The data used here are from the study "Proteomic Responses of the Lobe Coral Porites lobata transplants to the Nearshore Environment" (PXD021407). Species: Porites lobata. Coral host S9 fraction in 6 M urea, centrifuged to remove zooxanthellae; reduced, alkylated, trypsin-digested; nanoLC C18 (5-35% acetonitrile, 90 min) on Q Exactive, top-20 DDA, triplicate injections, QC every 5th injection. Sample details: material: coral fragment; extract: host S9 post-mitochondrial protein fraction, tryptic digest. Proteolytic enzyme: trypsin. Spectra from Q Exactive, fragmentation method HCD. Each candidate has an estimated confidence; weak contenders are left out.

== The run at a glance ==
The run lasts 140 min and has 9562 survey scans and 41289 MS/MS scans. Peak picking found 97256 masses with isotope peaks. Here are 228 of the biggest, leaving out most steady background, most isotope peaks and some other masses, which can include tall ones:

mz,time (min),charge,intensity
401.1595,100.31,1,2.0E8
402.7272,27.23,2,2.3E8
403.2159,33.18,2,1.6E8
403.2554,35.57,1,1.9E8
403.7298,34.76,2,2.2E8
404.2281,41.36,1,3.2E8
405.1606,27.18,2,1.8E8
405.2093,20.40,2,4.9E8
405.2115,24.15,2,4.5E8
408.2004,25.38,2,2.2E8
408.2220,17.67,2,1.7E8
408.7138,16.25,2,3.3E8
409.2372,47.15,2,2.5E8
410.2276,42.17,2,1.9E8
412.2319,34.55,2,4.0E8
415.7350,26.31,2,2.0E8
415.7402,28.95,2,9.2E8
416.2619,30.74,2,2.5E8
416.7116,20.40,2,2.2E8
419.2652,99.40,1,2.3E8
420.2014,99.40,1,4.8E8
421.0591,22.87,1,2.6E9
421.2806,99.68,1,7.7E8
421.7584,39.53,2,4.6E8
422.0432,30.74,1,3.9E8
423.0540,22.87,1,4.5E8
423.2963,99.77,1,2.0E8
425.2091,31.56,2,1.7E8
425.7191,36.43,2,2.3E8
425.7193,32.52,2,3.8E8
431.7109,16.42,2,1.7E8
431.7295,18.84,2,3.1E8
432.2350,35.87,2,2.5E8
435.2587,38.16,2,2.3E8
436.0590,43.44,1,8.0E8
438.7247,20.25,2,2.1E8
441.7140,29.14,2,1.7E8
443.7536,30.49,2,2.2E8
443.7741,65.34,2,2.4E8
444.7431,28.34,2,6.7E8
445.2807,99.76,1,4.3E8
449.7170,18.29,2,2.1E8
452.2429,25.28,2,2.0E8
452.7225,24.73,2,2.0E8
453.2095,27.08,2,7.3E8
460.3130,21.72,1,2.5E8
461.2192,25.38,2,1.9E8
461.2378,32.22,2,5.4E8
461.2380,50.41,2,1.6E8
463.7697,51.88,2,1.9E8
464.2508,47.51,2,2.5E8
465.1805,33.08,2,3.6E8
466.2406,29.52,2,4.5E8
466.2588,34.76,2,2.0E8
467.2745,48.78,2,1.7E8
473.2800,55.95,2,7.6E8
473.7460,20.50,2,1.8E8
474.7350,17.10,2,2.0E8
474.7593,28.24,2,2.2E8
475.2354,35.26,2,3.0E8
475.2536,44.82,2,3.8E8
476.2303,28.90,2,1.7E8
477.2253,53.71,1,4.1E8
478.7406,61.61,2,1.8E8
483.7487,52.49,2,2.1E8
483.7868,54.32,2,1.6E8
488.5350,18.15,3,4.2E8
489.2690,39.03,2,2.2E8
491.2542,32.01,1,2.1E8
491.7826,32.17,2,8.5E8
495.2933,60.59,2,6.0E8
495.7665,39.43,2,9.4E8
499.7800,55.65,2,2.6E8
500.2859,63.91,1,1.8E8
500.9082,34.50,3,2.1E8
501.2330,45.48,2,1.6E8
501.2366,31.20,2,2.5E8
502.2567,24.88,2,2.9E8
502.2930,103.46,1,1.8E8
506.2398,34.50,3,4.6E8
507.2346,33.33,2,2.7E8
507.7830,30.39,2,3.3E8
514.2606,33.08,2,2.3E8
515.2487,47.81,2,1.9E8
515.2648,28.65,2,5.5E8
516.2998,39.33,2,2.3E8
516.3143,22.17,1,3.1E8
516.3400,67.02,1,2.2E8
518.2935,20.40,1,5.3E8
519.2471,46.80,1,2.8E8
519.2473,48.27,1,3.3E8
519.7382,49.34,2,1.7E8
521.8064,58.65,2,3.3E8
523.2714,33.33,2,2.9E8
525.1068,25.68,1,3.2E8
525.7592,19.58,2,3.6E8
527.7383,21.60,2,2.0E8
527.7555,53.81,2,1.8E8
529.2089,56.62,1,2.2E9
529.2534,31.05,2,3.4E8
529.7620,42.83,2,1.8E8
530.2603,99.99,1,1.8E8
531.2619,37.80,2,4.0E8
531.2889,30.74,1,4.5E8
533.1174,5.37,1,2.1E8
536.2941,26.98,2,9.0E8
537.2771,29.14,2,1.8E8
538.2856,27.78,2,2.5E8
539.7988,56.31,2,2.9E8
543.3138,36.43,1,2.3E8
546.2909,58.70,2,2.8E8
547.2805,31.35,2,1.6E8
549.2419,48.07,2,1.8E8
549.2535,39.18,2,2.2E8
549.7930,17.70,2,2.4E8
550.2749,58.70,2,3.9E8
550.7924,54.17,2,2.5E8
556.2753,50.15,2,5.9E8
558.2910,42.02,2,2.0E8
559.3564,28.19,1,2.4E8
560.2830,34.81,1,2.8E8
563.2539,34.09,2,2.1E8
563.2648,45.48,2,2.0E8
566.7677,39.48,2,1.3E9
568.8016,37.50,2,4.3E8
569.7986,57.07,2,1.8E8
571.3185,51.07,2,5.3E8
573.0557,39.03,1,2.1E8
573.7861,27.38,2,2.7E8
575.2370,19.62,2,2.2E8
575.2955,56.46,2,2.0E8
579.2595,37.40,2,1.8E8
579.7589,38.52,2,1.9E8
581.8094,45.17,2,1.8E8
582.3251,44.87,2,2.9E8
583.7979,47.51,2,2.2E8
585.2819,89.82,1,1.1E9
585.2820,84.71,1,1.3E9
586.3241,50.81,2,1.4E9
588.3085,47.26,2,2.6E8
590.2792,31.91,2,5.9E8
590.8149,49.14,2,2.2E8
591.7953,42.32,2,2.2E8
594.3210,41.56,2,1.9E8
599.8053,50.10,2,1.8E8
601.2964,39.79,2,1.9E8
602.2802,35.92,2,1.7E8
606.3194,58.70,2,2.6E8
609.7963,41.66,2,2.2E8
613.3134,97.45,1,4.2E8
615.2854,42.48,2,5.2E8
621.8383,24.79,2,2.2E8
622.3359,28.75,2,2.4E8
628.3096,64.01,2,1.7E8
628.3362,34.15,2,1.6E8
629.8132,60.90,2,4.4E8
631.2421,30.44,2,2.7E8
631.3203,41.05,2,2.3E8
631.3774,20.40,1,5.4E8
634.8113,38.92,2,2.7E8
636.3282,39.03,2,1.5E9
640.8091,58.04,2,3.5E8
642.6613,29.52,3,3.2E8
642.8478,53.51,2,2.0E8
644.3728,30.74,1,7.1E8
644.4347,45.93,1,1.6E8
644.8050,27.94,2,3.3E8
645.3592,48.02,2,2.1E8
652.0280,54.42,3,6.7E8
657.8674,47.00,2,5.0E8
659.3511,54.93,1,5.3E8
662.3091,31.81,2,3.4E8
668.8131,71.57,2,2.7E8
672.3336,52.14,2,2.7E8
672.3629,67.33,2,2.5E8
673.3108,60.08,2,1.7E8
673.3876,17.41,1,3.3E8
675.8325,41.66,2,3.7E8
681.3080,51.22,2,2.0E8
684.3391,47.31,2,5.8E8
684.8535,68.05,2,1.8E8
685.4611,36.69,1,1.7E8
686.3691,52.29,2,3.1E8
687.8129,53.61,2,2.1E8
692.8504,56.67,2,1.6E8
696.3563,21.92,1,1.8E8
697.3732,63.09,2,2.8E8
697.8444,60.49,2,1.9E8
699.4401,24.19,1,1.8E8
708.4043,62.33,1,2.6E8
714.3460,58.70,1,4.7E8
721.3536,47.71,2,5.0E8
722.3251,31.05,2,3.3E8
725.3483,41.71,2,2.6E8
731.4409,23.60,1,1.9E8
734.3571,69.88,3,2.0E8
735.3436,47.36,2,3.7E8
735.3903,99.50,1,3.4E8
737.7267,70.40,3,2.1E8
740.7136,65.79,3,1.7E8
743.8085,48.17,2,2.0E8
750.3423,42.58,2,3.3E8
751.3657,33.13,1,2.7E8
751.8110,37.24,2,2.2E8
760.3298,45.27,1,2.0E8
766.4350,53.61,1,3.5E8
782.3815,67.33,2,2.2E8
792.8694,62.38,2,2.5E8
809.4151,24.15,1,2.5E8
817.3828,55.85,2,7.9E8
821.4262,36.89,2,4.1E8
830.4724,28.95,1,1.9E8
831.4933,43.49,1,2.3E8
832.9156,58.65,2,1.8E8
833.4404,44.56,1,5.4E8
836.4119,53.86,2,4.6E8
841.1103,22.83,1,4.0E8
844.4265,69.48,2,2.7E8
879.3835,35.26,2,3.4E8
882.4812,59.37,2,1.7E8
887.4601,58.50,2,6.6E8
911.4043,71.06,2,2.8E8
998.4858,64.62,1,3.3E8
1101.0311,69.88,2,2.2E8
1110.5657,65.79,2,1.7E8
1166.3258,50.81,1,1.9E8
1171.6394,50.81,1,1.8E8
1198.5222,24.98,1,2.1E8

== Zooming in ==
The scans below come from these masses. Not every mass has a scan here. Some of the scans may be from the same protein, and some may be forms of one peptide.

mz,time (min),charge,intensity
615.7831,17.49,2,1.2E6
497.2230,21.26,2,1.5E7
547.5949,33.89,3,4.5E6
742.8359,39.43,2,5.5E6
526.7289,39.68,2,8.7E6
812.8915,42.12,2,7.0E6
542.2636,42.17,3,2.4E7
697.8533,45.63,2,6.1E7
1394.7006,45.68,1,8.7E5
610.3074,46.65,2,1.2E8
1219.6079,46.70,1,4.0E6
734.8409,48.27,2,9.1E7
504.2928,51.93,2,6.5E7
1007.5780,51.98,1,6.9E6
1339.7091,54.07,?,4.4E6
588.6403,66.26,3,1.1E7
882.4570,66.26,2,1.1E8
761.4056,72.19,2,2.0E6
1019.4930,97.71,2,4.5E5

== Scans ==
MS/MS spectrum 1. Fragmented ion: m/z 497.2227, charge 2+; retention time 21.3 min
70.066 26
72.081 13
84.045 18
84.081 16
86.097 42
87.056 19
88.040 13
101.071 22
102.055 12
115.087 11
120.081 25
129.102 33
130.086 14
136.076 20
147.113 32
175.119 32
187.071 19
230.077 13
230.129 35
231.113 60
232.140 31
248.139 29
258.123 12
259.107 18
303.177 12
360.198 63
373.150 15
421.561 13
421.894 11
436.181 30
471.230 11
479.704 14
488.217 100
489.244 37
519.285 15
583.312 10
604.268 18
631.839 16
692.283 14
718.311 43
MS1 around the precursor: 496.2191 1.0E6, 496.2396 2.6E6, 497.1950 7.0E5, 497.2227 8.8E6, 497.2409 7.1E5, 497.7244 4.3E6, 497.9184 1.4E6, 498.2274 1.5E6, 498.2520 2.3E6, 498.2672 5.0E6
Assignments:
84.045  immonium E-H2O
87.056  immonium N
88.040  immonium D
101.071  a1
102.055  immonium E
120.081  immonium F
175.119  y1
187.071  internal-EG
230.077  internal-ND
232.140  y2
248.139  a2
258.123  b2-H2O
259.107  b2-NH3
303.177  y3
360.198  y4
373.150  b3-NH3
471.230  y5-H2O
488.217  precursor-H2O++
489.244  y5
604.268  y6
718.311  y7
Candidates, best first:
1. QFNDEGAGR [very strong, 99%]
Source protein: Gelsolin-like domain-containing protein (PLOB_00030626, A0ABN8S370)

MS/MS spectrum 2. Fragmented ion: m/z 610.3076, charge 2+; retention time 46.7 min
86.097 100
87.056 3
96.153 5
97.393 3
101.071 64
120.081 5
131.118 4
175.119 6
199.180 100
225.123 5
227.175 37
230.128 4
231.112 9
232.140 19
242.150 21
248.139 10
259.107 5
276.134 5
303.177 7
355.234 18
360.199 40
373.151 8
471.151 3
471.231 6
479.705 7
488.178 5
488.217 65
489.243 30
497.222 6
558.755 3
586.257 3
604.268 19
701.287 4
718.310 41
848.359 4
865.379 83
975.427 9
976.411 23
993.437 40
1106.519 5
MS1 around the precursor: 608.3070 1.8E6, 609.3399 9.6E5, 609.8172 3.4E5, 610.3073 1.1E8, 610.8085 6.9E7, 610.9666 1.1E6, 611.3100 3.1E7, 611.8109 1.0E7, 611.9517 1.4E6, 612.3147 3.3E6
Compared with scan 1, the neutral mass is about 226.17 Da heavier. The peaks in common include that scan's y1, y2, y3, y4, y5, y6 and y7.
Assignments:
86.097  immonium L/I
87.056  immonium N
101.071  immonium Q
120.081  immonium F
175.119  y1
199.180  a2
227.175  b2
232.140  y2
242.150  internal-LQ
248.139  internal-QF-CO
276.134  internal-QF
303.177  y3
355.234  b3
360.199  y4
471.231  y5-H2O
488.217  y9-H2O++
489.243  y5
497.222  y9++
586.257  y6-H2O
604.268  y6
701.287  y7-NH3
718.310  y7
848.359  y8-NH3
865.379  y8
975.427  y9-H2O
976.411  y9-NH3
993.437  y9
1106.519  y10
Candidates, best first:
1. LLQFNDEGAGR [very strong, 99%]
Source protein: Gelsolin-like domain-containing protein (PLOB_00030626, A0ABN8S370)

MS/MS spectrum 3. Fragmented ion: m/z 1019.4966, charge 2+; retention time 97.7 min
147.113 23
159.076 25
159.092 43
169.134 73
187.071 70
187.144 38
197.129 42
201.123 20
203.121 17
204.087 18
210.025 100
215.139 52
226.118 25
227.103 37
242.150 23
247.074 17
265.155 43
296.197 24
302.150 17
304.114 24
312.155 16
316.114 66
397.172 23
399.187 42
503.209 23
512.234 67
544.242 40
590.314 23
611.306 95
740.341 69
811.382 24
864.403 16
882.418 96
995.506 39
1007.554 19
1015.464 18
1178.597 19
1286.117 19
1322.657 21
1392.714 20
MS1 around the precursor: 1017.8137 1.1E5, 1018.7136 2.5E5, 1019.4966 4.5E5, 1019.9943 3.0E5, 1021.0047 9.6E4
Assignments: -
Candidates, best first: no reliable match

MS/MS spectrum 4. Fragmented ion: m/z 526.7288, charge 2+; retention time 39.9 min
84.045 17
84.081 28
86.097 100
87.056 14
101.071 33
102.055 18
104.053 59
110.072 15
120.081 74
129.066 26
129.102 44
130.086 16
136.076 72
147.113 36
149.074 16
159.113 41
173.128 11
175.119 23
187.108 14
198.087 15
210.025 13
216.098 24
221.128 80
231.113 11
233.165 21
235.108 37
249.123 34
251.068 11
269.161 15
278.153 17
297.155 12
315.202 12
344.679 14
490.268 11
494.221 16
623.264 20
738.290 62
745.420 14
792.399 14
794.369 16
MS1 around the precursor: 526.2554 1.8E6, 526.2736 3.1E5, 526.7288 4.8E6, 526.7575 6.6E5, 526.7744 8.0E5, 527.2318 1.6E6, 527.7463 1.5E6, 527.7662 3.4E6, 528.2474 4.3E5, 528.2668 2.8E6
Assignments:
84.045  immonium E-H2O
101.071  a2
102.055  immonium E
104.053  immonium M
129.066  b2
175.119  y1
198.087  b3-H2O
216.098  b3
297.155  b4-H2O
494.221  y4
623.264  y5
738.290  y6
Candidates, best first:
1. GASVDEMMGR [very strong, 99%]
Source protein: Uncharacterized protein (PLOB_00026878, A0ABN8NS17)

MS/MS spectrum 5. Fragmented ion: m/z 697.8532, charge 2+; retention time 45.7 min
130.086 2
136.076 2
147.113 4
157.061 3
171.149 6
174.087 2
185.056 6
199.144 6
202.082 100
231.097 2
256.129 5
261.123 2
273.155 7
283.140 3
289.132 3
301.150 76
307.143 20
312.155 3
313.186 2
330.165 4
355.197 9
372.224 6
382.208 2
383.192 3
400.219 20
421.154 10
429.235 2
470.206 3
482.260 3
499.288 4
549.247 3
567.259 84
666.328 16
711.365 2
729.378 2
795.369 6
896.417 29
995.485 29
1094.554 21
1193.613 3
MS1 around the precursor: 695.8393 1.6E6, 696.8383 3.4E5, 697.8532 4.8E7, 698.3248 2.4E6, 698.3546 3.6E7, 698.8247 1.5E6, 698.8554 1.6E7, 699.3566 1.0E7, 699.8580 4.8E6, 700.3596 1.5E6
Assignments:
130.086  y1-NH3
136.076  immonium Y
147.113  y1
171.149  internal-VV-CO
174.087  a2
185.056  b2-NH3
199.144  internal-VV
202.082  b2
231.097  internal-TE
261.123  internal-PY
273.155  a3
283.140  b3-H2O
289.132  y2-H2O
301.150  b3
307.143  y2
312.155  internal-VTE-H2O
313.186  internal-NVV
330.165  internal-VTE
372.224  a4
382.208  b4-H2O
383.192  b4-NH3
400.219  b4
421.154  internal-PYC[+57.0215]
429.235  internal-VVTE
470.206  y3
482.260  b5-NH3
499.288  b5
549.247  y4-H2O
567.259  y4
666.328  y5
711.365  b7-H2O
729.378  b7
795.369  y6
896.417  y7
995.485  y8
1094.554  y9
1193.613  y10
Candidates, best first:
1. SNVVVTEVPYC[+57.0215]K [very strong, 99%]
Source protein: Gelsolin-like domain-containing protein (PLOB_00030626, A0ABN8S370)

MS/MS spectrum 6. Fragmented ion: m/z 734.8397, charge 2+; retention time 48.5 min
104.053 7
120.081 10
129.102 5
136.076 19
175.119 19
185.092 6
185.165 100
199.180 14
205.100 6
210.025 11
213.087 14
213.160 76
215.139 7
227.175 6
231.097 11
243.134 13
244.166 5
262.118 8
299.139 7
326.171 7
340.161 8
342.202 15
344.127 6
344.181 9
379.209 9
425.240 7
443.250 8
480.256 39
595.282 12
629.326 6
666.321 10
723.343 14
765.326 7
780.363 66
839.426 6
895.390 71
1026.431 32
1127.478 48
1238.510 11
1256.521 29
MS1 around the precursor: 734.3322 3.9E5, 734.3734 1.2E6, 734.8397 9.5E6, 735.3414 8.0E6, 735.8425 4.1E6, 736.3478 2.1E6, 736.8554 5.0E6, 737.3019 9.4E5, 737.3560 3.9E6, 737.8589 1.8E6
Assignments:
104.053  immonium M
120.081  immonium F
175.119  y1
185.165  a2
213.087  internal-ET-H2O
213.160  b2
215.139  internal-LE-CO
231.097  internal-ET
243.134  internal-LE
326.171  internal-LET-H2O
342.202  b3
344.181  internal-LET
379.209  y3
425.240  b4-H2O
443.250  b4
480.256  y4
595.282  y5
666.321  y6
723.343  y7
780.363  y8
895.390  y9
1026.431  y10
1127.478  y11
1238.510  y12-H2O
1256.521  y12
Candidates, best first:
1. VLETMDGGADTGFR [very strong, 99%]
Source protein: Gelsolin-like domain-containing protein (PLOB_00030626, A0ABN8S370)

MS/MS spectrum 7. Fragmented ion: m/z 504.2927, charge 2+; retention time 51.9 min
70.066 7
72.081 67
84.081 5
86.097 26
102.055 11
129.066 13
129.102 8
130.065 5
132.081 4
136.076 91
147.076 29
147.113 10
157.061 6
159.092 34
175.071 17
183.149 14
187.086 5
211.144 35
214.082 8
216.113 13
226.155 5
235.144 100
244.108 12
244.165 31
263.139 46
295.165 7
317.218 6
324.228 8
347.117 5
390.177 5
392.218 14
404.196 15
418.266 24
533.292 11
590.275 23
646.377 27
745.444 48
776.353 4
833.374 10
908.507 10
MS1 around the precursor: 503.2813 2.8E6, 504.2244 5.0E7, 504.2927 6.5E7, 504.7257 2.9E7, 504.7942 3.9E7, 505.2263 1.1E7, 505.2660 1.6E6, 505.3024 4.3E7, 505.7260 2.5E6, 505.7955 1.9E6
Assignments:
72.081  immonium V
84.081  immonium K-NH3
86.097  immonium L/I
129.102  y1-H2O
136.076  immonium Y
147.113  y1
235.144  a2
263.139  b2
317.218  y3
418.266  y4
533.292  y5
646.377  y6
745.444  y7
908.507  y8
Candidates, best first:
1. VYVLDTGLK [very strong, 99%]
Source protein: Gelsolin-like domain-containing protein (PLOB_00030626, A0ABN8S370)

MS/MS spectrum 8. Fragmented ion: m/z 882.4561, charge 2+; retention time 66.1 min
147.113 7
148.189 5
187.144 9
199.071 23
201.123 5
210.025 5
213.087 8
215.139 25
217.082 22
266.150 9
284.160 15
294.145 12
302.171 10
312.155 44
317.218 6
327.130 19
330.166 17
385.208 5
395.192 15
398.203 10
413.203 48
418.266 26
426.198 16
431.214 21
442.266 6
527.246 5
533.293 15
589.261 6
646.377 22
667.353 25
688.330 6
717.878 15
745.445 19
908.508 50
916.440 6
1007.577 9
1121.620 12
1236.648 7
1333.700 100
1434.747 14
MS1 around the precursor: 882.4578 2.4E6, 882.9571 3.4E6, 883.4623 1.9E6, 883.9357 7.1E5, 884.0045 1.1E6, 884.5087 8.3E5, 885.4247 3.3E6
Relative to scan 7, this peptide measures about 756.33 Da heavier. Shared peaks include that scan's y1, y3, y4, y5, y6, y7 and y8.
Assignments:
147.113  y1
187.144  internal-IT-CO
199.071  b2-H2O
201.123  internal-SI
213.087  internal-PD
215.139  internal-IT
217.082  b2
302.171  a3
312.155  b3-H2O
317.218  y3
327.130  internal-PDN
330.166  b3
413.203  b4-H2O
418.266  y4
426.198  internal-PDNV
431.214  b4
533.293  y5
589.261  internal-PDNVY
646.377  y6
667.353  y12++
688.330  internal-PDNVYV
717.878  y13++
745.445  y7
908.508  y8
1007.577  y9
1121.620  y10
1236.648  y11
1333.700  y12
1434.747  y13
Candidates, best first:
1. ESITPDNVYVLDTGLK [very strong, 99%]
Source protein: Gelsolin-like domain-containing protein (PLOB_00030626, A0ABN8S370)

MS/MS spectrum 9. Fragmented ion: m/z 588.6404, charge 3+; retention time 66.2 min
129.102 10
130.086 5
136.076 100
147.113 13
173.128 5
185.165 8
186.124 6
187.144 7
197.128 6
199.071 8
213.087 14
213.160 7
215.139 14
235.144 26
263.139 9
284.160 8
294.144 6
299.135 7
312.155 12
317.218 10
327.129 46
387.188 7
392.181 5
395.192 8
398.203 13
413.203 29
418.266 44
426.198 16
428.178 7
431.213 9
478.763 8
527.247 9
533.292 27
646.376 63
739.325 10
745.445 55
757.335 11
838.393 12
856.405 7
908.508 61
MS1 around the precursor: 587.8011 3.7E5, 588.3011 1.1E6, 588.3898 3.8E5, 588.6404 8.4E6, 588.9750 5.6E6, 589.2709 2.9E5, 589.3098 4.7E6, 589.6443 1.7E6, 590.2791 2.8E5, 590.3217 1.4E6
Same neutral mass as scan 8, in a different charge state and at about the same time. The peaks in common include that scan's b4, y1, y3, y4, y5, y6, y7 and y8.
Assignments:
129.102  y1-H2O
130.086  y1-NH3
136.076  immonium Y
147.113  y1
185.165  internal-VL-CO
187.144  internal-IT-CO
197.128  internal-IT-H2O
199.071  b2-H2O
213.087  internal-PD
213.160  internal-VL
215.139  internal-IT
235.144  internal-VY-CO
263.139  internal-VY
312.155  b3-H2O
317.218  y3
327.129  internal-PDN
387.188  internal-LDTG
413.203  b4-H2O
418.266  y4
426.198  internal-PDNV
428.178  internal-TPDN
431.213  b4
533.292  y5
646.376  y6
739.325  b7-H2O
745.445  y7
757.335  b7
838.393  b8-H2O
856.405  b8
908.508  y8
Candidates, best first:
1. ESITPDNVYVLDTGLK [very strong, 99%]
Source protein: Gelsolin-like domain-containing protein (PLOB_00030626, A0ABN8S370)

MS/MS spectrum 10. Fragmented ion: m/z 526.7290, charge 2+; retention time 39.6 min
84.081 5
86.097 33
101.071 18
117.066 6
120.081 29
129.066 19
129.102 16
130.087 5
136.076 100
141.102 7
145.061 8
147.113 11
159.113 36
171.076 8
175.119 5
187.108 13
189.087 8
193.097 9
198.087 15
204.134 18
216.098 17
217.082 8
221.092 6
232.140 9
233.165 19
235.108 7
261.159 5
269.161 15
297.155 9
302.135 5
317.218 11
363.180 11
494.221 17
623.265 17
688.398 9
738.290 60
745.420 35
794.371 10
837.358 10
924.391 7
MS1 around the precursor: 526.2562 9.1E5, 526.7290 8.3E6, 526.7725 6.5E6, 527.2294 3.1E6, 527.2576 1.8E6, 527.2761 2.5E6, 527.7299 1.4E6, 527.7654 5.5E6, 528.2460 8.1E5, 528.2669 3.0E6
The same precursor as scan 4 and at about the same time. The peaks in common include scan 4's b2, b3, y1, y4, y5 and y6.
Assignments:
101.071  a2
129.066  b2
175.119  y1
198.087  b3-H2O
216.098  b3
232.140  y2
297.155  b4-H2O
302.135  internal-SVD
363.180  y3
494.221  y4
623.265  y5
738.290  y6
837.358  y7
924.391  y8
Candidates, best first:
1. GASVDEMMGR [very strong, 99%]
Source protein: Uncharacterized protein (PLOB_00026878, A0ABN8NS17)

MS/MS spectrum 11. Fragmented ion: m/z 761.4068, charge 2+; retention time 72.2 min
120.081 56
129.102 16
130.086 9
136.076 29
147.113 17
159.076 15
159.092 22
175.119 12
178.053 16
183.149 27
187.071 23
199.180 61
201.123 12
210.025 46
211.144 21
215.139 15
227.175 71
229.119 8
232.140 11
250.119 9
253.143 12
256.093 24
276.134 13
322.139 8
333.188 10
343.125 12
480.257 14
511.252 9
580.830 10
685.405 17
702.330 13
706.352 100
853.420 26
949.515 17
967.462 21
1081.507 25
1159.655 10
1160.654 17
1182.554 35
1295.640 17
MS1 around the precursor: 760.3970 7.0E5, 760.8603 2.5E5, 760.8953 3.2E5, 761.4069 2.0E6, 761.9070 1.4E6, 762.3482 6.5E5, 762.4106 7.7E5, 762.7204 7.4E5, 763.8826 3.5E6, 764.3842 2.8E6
Assignments:
120.081  immonium F
159.076  internal-TG
175.119  y1
199.180  a2
215.139  internal-LT
227.175  b2
232.140  y2
333.188  y3
480.257  y4
706.352  y6
853.420  y7
967.462  y8
1081.507  y9
1182.554  y10
1295.640  y11
Candidates, best first:
1. LLLTNNFPEFTGR [very strong, 99%]
Source protein: glutamate synthase (NADH) (PLOB_00044705, A0ABN8PLF1)

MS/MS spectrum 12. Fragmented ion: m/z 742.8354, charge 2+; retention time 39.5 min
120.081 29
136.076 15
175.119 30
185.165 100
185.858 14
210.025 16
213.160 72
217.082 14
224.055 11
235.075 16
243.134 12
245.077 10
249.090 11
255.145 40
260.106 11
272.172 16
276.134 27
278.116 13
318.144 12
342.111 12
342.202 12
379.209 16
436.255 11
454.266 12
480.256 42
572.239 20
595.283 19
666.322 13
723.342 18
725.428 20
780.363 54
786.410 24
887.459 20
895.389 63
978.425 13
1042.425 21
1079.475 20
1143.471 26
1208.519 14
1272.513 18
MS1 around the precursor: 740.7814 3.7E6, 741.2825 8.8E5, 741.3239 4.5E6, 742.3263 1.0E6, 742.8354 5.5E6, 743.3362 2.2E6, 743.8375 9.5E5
Relative to scan 6, this peptide measures about 15.99 Da heavier. Shared peaks include scan 6's y1, y3, y4, y5, y6, y7, y8 and y9. Moved by the same mass: that scan's y10 to 1042.425, y11 to 1143.471, y12 to 1272.513.
Assignments:
120.081  immonium F
175.119  y1
185.165  a2
213.160  b2
217.082  internal-DT
243.134  internal-LE
249.090  internal-TM[+15.9949]
342.202  b3
379.209  y3
480.256  y4
572.239  y11++
595.283  y5
666.322  y6
723.342  y7
780.363  y8
895.389  y9
978.425  y10-CH4SO
1042.425  y10
1079.475  y11-CH4SO
1143.471  y11
1208.519  y12-CH4SO
1272.513  y12
Candidates, best first:
1. VLETM[+15.9949]DGGADTGFR [very strong, 99%]
Source protein: Gelsolin-like domain-containing protein (PLOB_00030626, A0ABN8S370)

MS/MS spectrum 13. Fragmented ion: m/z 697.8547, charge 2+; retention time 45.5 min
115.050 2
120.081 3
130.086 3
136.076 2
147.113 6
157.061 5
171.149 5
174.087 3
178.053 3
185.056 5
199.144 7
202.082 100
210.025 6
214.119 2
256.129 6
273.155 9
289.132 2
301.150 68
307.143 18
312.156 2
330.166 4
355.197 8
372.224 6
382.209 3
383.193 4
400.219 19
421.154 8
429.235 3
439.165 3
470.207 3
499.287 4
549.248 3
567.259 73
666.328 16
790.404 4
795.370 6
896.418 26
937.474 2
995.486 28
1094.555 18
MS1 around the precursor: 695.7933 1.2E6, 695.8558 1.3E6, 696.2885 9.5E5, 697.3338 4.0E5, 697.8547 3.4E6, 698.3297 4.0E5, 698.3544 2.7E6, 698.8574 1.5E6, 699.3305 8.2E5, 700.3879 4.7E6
Same precursor as scan 5 and at about the same time. Recurring here: that scan's y2, y3, y4, y5, y6, y7, y8 and y9.
Assignments:
130.086  y1-NH3
136.076  immonium Y
147.113  y1
171.149  internal-VV-CO
174.087  a2
185.056  b2-NH3
199.144  internal-VV
202.082  b2
214.119  internal-NV
273.155  a3
289.132  y2-H2O
301.150  b3
307.143  y2
312.156  internal-VTE-H2O
330.166  internal-VTE
372.224  a4
382.209  b4-H2O
383.193  b4-NH3
400.219  b4
421.154  internal-PYC[+57.0215]
429.235  internal-VVTE
470.207  y3
499.287  b5
549.248  y4-H2O
567.259  y4
666.328  y5
795.370  y6
896.418  y7
995.486  y8
1094.555  y9
Candidates, best first:
1. SNVVVTEVPYC[+57.0215]K [very strong, 99%]
Source protein: Gelsolin-like domain-containing protein (PLOB_00030626, A0ABN8S370)

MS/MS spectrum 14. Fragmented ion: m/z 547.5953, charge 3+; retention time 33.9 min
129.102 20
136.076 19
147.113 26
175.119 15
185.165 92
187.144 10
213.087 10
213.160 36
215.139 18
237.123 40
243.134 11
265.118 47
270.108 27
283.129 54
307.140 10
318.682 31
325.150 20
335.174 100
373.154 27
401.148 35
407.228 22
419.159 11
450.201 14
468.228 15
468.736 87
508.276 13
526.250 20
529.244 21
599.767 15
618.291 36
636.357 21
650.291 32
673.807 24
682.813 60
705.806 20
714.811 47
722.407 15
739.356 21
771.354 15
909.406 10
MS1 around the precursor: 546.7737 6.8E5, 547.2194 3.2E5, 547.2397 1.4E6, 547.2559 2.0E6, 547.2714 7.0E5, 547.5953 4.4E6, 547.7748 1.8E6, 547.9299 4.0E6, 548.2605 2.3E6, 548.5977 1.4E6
Against scan 12, the neutral mass is about 156.11 Da heavier. Shared peaks include that scan's b2 and y1. Shifted by that mass, divided by the ion's charge: scan 12's y4 to 636.357 (y5 here), y11++ to 650.291 (y12++ here).
Assignments:
175.119  y1
185.165  a2
213.160  b2
318.682  y5++
468.736  y9++
526.250  y10++
599.767  y11++
618.291  y12-CH4SO++
636.357  y5
650.291  y12++
682.813  y13-CH4SO++
705.806  y13-H2O++
714.811  y13++
739.356  y14-CH4SO++
771.354  y14++
Candidates, best first:
1. VLETM[+15.9949]DGGADTGFRR [very strong, 99%]
Source protein: Gelsolin-like domain-containing protein (PLOB_00030626, A0ABN8S370)

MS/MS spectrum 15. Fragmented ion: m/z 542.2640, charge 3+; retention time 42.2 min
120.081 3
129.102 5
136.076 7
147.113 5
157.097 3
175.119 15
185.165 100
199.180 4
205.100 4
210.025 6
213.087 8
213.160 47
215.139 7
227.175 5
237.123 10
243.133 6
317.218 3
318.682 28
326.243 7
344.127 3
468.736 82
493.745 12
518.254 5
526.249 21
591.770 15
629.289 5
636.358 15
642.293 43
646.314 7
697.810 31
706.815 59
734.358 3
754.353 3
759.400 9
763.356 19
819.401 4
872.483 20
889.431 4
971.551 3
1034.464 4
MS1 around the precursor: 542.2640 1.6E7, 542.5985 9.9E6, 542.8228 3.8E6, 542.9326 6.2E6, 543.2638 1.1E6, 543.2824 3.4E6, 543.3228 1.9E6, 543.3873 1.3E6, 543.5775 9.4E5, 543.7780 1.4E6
Compared with scan 14, this peptide measures about 15.99 Da lighter. Recurring here: that scan's b2, y1, y5, y5++, y9++ and y10++. Shifted by that mass, divided by the ion's charge: that scan's y11++ to 591.770, y12++ to 642.293, y13++ to 706.815, y14++ to 763.356.
Assignments:
120.081  immonium F
175.119  y1
185.165  a2
213.160  b2
215.139  internal-LE-CO
243.133  internal-LE
318.682  y5++
468.736  y9++
526.249  y10++
591.770  y11++
636.358  y5
642.293  y12++
697.810  y13-H2O++
706.815  y13++
734.358  y6-NH3
754.353  y14-H2O++
763.356  y14++
1034.464  y10-NH3
Candidates, best first:
1. VLETMDGGADTGFRR [very strong, 99%]
Source protein: Gelsolin-like domain-containing protein (PLOB_00030626, A0ABN8S370)

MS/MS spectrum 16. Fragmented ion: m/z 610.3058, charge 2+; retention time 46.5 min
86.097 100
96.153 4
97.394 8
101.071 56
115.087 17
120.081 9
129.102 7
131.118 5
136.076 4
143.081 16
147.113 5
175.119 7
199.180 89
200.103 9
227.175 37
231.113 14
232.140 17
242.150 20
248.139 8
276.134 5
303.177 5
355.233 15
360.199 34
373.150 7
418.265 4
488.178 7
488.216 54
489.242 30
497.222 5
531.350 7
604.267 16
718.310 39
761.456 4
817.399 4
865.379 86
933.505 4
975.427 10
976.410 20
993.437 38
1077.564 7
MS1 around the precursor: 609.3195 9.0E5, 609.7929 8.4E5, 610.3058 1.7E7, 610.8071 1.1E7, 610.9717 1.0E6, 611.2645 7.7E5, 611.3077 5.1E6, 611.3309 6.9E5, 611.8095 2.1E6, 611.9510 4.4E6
Same precursor as scan 2 and at about the same time. Recurring here: that scan's y3, y4, y5, y6, y7, y8, y9 and y9++.
Assignments:
86.097  immonium L/I
101.071  immonium Q
120.081  immonium F
175.119  y1
199.180  a2
227.175  b2
232.140  y2
242.150  internal-LQ
248.139  internal-QF-CO
276.134  internal-QF
303.177  y3
355.233  b3
360.199  y4
488.216  y9-H2O++
489.242  y5
497.222  y9++
604.267  y6
718.310  y7
865.379  y8
975.427  y9-H2O
976.410  y9-NH3
993.437  y9
Candidates, best first:
1. LLQFNDEGAGR [very strong, 99%]
Source protein: Gelsolin-like domain-containing protein (PLOB_00030626, A0ABN8S370)

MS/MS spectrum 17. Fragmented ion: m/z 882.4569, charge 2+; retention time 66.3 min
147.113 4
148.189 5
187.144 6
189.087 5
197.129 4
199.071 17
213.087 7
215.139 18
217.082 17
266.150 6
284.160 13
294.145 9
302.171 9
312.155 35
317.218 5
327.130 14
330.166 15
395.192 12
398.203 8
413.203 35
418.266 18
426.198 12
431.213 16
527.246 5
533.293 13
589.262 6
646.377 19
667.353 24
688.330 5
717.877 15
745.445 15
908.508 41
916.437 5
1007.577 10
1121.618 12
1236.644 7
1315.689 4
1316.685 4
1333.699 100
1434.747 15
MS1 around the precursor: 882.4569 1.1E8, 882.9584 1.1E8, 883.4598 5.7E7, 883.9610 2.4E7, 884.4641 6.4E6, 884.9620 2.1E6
The same neutral mass as scan 9, at another charge and at about the same time. Shared peaks include scan 9's b4, y1, y3, y4, y5, y6, y7 and y8.
Assignments:
147.113  y1
187.144  internal-IT-CO
189.087  a2
197.129  internal-IT-H2O
199.071  b2-H2O
213.087  internal-PD
215.139  internal-IT
217.082  b2
302.171  a3
312.155  b3-H2O
317.218  y3
327.130  internal-PDN
330.166  b3
413.203  b4-H2O
418.266  y4
426.198  internal-PDNV
431.213  b4
533.293  y5
589.262  internal-PDNVY
646.377  y6
667.353  y12++
688.330  internal-PDNVYV
717.877  y13++
745.445  y7
908.508  y8
1007.577  y9
1121.618  y10
1236.644  y11
1315.689  y12-H2O
1316.685  y12-H2O isotope
1333.699  y12
1434.747  y13
Candidates, best first:
1. ESITPDNVYVLDTGLK [very strong, 99%]
Source protein: Gelsolin-like domain-containing protein (PLOB_00030626, A0ABN8S370)

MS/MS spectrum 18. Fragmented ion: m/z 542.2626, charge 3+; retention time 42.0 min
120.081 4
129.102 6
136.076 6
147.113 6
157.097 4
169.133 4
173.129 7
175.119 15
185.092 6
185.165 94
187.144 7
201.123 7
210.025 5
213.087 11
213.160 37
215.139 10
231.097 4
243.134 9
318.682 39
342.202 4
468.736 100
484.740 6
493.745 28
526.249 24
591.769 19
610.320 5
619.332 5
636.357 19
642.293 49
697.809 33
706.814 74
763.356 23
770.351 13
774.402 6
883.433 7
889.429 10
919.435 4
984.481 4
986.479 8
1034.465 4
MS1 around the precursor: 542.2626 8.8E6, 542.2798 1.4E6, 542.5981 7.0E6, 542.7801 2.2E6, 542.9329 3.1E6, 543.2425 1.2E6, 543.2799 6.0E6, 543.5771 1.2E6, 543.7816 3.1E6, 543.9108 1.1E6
Same precursor as scan 15 and at about the same time. The peaks in common include scan 15's y5, y5++, y9++, y10++, y11++, y12++, y13++ and y14++.
Assignments:
120.081  immonium F
175.119  y1
185.165  a2
213.087  internal-ET-H2O
213.160  b2
215.139  internal-LE-CO
231.097  internal-ET
243.134  internal-LE
318.682  y5++
342.202  b3
468.736  y9++
526.249  y10++
591.769  y11++
619.332  y5-NH3
636.357  y5
642.293  y12++
697.809  y13-H2O++
706.814  y13++
763.356  y14++
919.435  y9-NH3
1034.465  y10-NH3
Candidates, best first:
1. VLETMDGGADTGFRR [very strong, 99%]
Source protein: Gelsolin-like domain-containing protein (PLOB_00030626, A0ABN8S370)

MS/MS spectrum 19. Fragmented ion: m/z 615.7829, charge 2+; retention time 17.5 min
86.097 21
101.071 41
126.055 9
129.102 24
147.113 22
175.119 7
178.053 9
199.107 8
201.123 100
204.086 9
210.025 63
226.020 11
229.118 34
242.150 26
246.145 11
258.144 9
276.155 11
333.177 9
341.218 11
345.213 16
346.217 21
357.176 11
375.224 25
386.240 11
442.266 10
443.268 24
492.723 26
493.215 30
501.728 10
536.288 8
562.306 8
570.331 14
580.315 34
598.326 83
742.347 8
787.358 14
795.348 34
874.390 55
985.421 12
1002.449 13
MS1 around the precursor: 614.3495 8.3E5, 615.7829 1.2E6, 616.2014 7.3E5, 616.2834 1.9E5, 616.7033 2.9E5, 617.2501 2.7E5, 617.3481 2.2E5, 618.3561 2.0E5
Assignments:
86.097  immonium L/I
101.071  immonium Q
129.102  y1-H2O
147.113  y1
201.123  a2
229.118  b2
242.150  internal-LQ
258.144  y2-H2O
276.155  y2
333.177  y3
357.176  b3
492.723  y9-H2O++
493.215  y9-NH3++
501.728  y9++
787.358  y7
874.390  y8
985.421  y9-NH3
1002.449  y9
Candidates, best first:
1. DLQSSETHGEK [very strong, 99%]
Source protein: glutamate synthase (NADH) (PLOB_00044705, A0ABN8PLF1)

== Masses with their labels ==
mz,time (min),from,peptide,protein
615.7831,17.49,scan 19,DLQSSETHGEK,glutamate synthase (NADH) (A0ABN8PLF1)
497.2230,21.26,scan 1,QFNDEGAGR,Gelsolin-like domain-containing protein (A0ABN8S370)
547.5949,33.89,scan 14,VLETM[+15.9949]DGGADTGFRR,Gelsolin-like domain-containing protein (A0ABN8S370)
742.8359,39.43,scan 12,VLETM[+15.9949]DGGADTGFR,Gelsolin-like domain-containing protein (A0ABN8S370)
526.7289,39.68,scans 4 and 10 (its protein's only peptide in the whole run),GASVDEMMGR,Uncharacterized protein (A0ABN8NS17) (rests on one peptide)
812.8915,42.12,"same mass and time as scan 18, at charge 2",VLETMDGGADTGFRR,Gelsolin-like domain-containing protein (A0ABN8S370)
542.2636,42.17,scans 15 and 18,VLETMDGGADTGFRR,Gelsolin-like domain-containing protein (A0ABN8S370)
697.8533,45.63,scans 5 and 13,SNVVVTEVPYC[+57.0215]K,Gelsolin-like domain-containing protein (A0ABN8S370)
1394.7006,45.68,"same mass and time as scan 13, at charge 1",SNVVVTEVPYC[+57.0215]K,Gelsolin-like domain-containing protein (A0ABN8S370)
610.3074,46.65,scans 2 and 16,LLQFNDEGAGR,Gelsolin-like domain-containing protein (A0ABN8S370)
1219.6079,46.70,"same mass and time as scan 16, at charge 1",LLQFNDEGAGR,Gelsolin-like domain-containing protein (A0ABN8S370)
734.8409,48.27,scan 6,VLETMDGGADTGFR,Gelsolin-like domain-containing protein (A0ABN8S370)
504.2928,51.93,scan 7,VYVLDTGLK,Gelsolin-like domain-containing protein (A0ABN8S370)
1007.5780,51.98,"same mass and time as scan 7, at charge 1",VYVLDTGLK,Gelsolin-like domain-containing protein (A0ABN8S370)
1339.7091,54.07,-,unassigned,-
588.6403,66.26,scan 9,ESITPDNVYVLDTGLK,Gelsolin-like domain-containing protein (A0ABN8S370)
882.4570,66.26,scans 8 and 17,ESITPDNVYVLDTGLK,Gelsolin-like domain-containing protein (A0ABN8S370)
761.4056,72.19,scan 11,LLLTNNFPEFTGR,glutamate synthase (NADH) (A0ABN8PLF1)
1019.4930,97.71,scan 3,unassigned,-

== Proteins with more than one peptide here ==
- Scans 1, 2, 5, 6, 7, 8, 9, 12, 13, 14, 15, 16, 17 and 18: 7 peptides of Gelsolin-like domain-containing protein (PLOB_00030626, A0ABN8S370). These scans cover residues 144-158, 168-178 and 180-207 of its 221 residues.
- Scans 11 and 19: 2 peptides of glutamate synthase (NADH) (PLOB_00044705, A0ABN8PLF1). These scans cover residues 1523-1533 and 1684-1696 of its 2104 residues.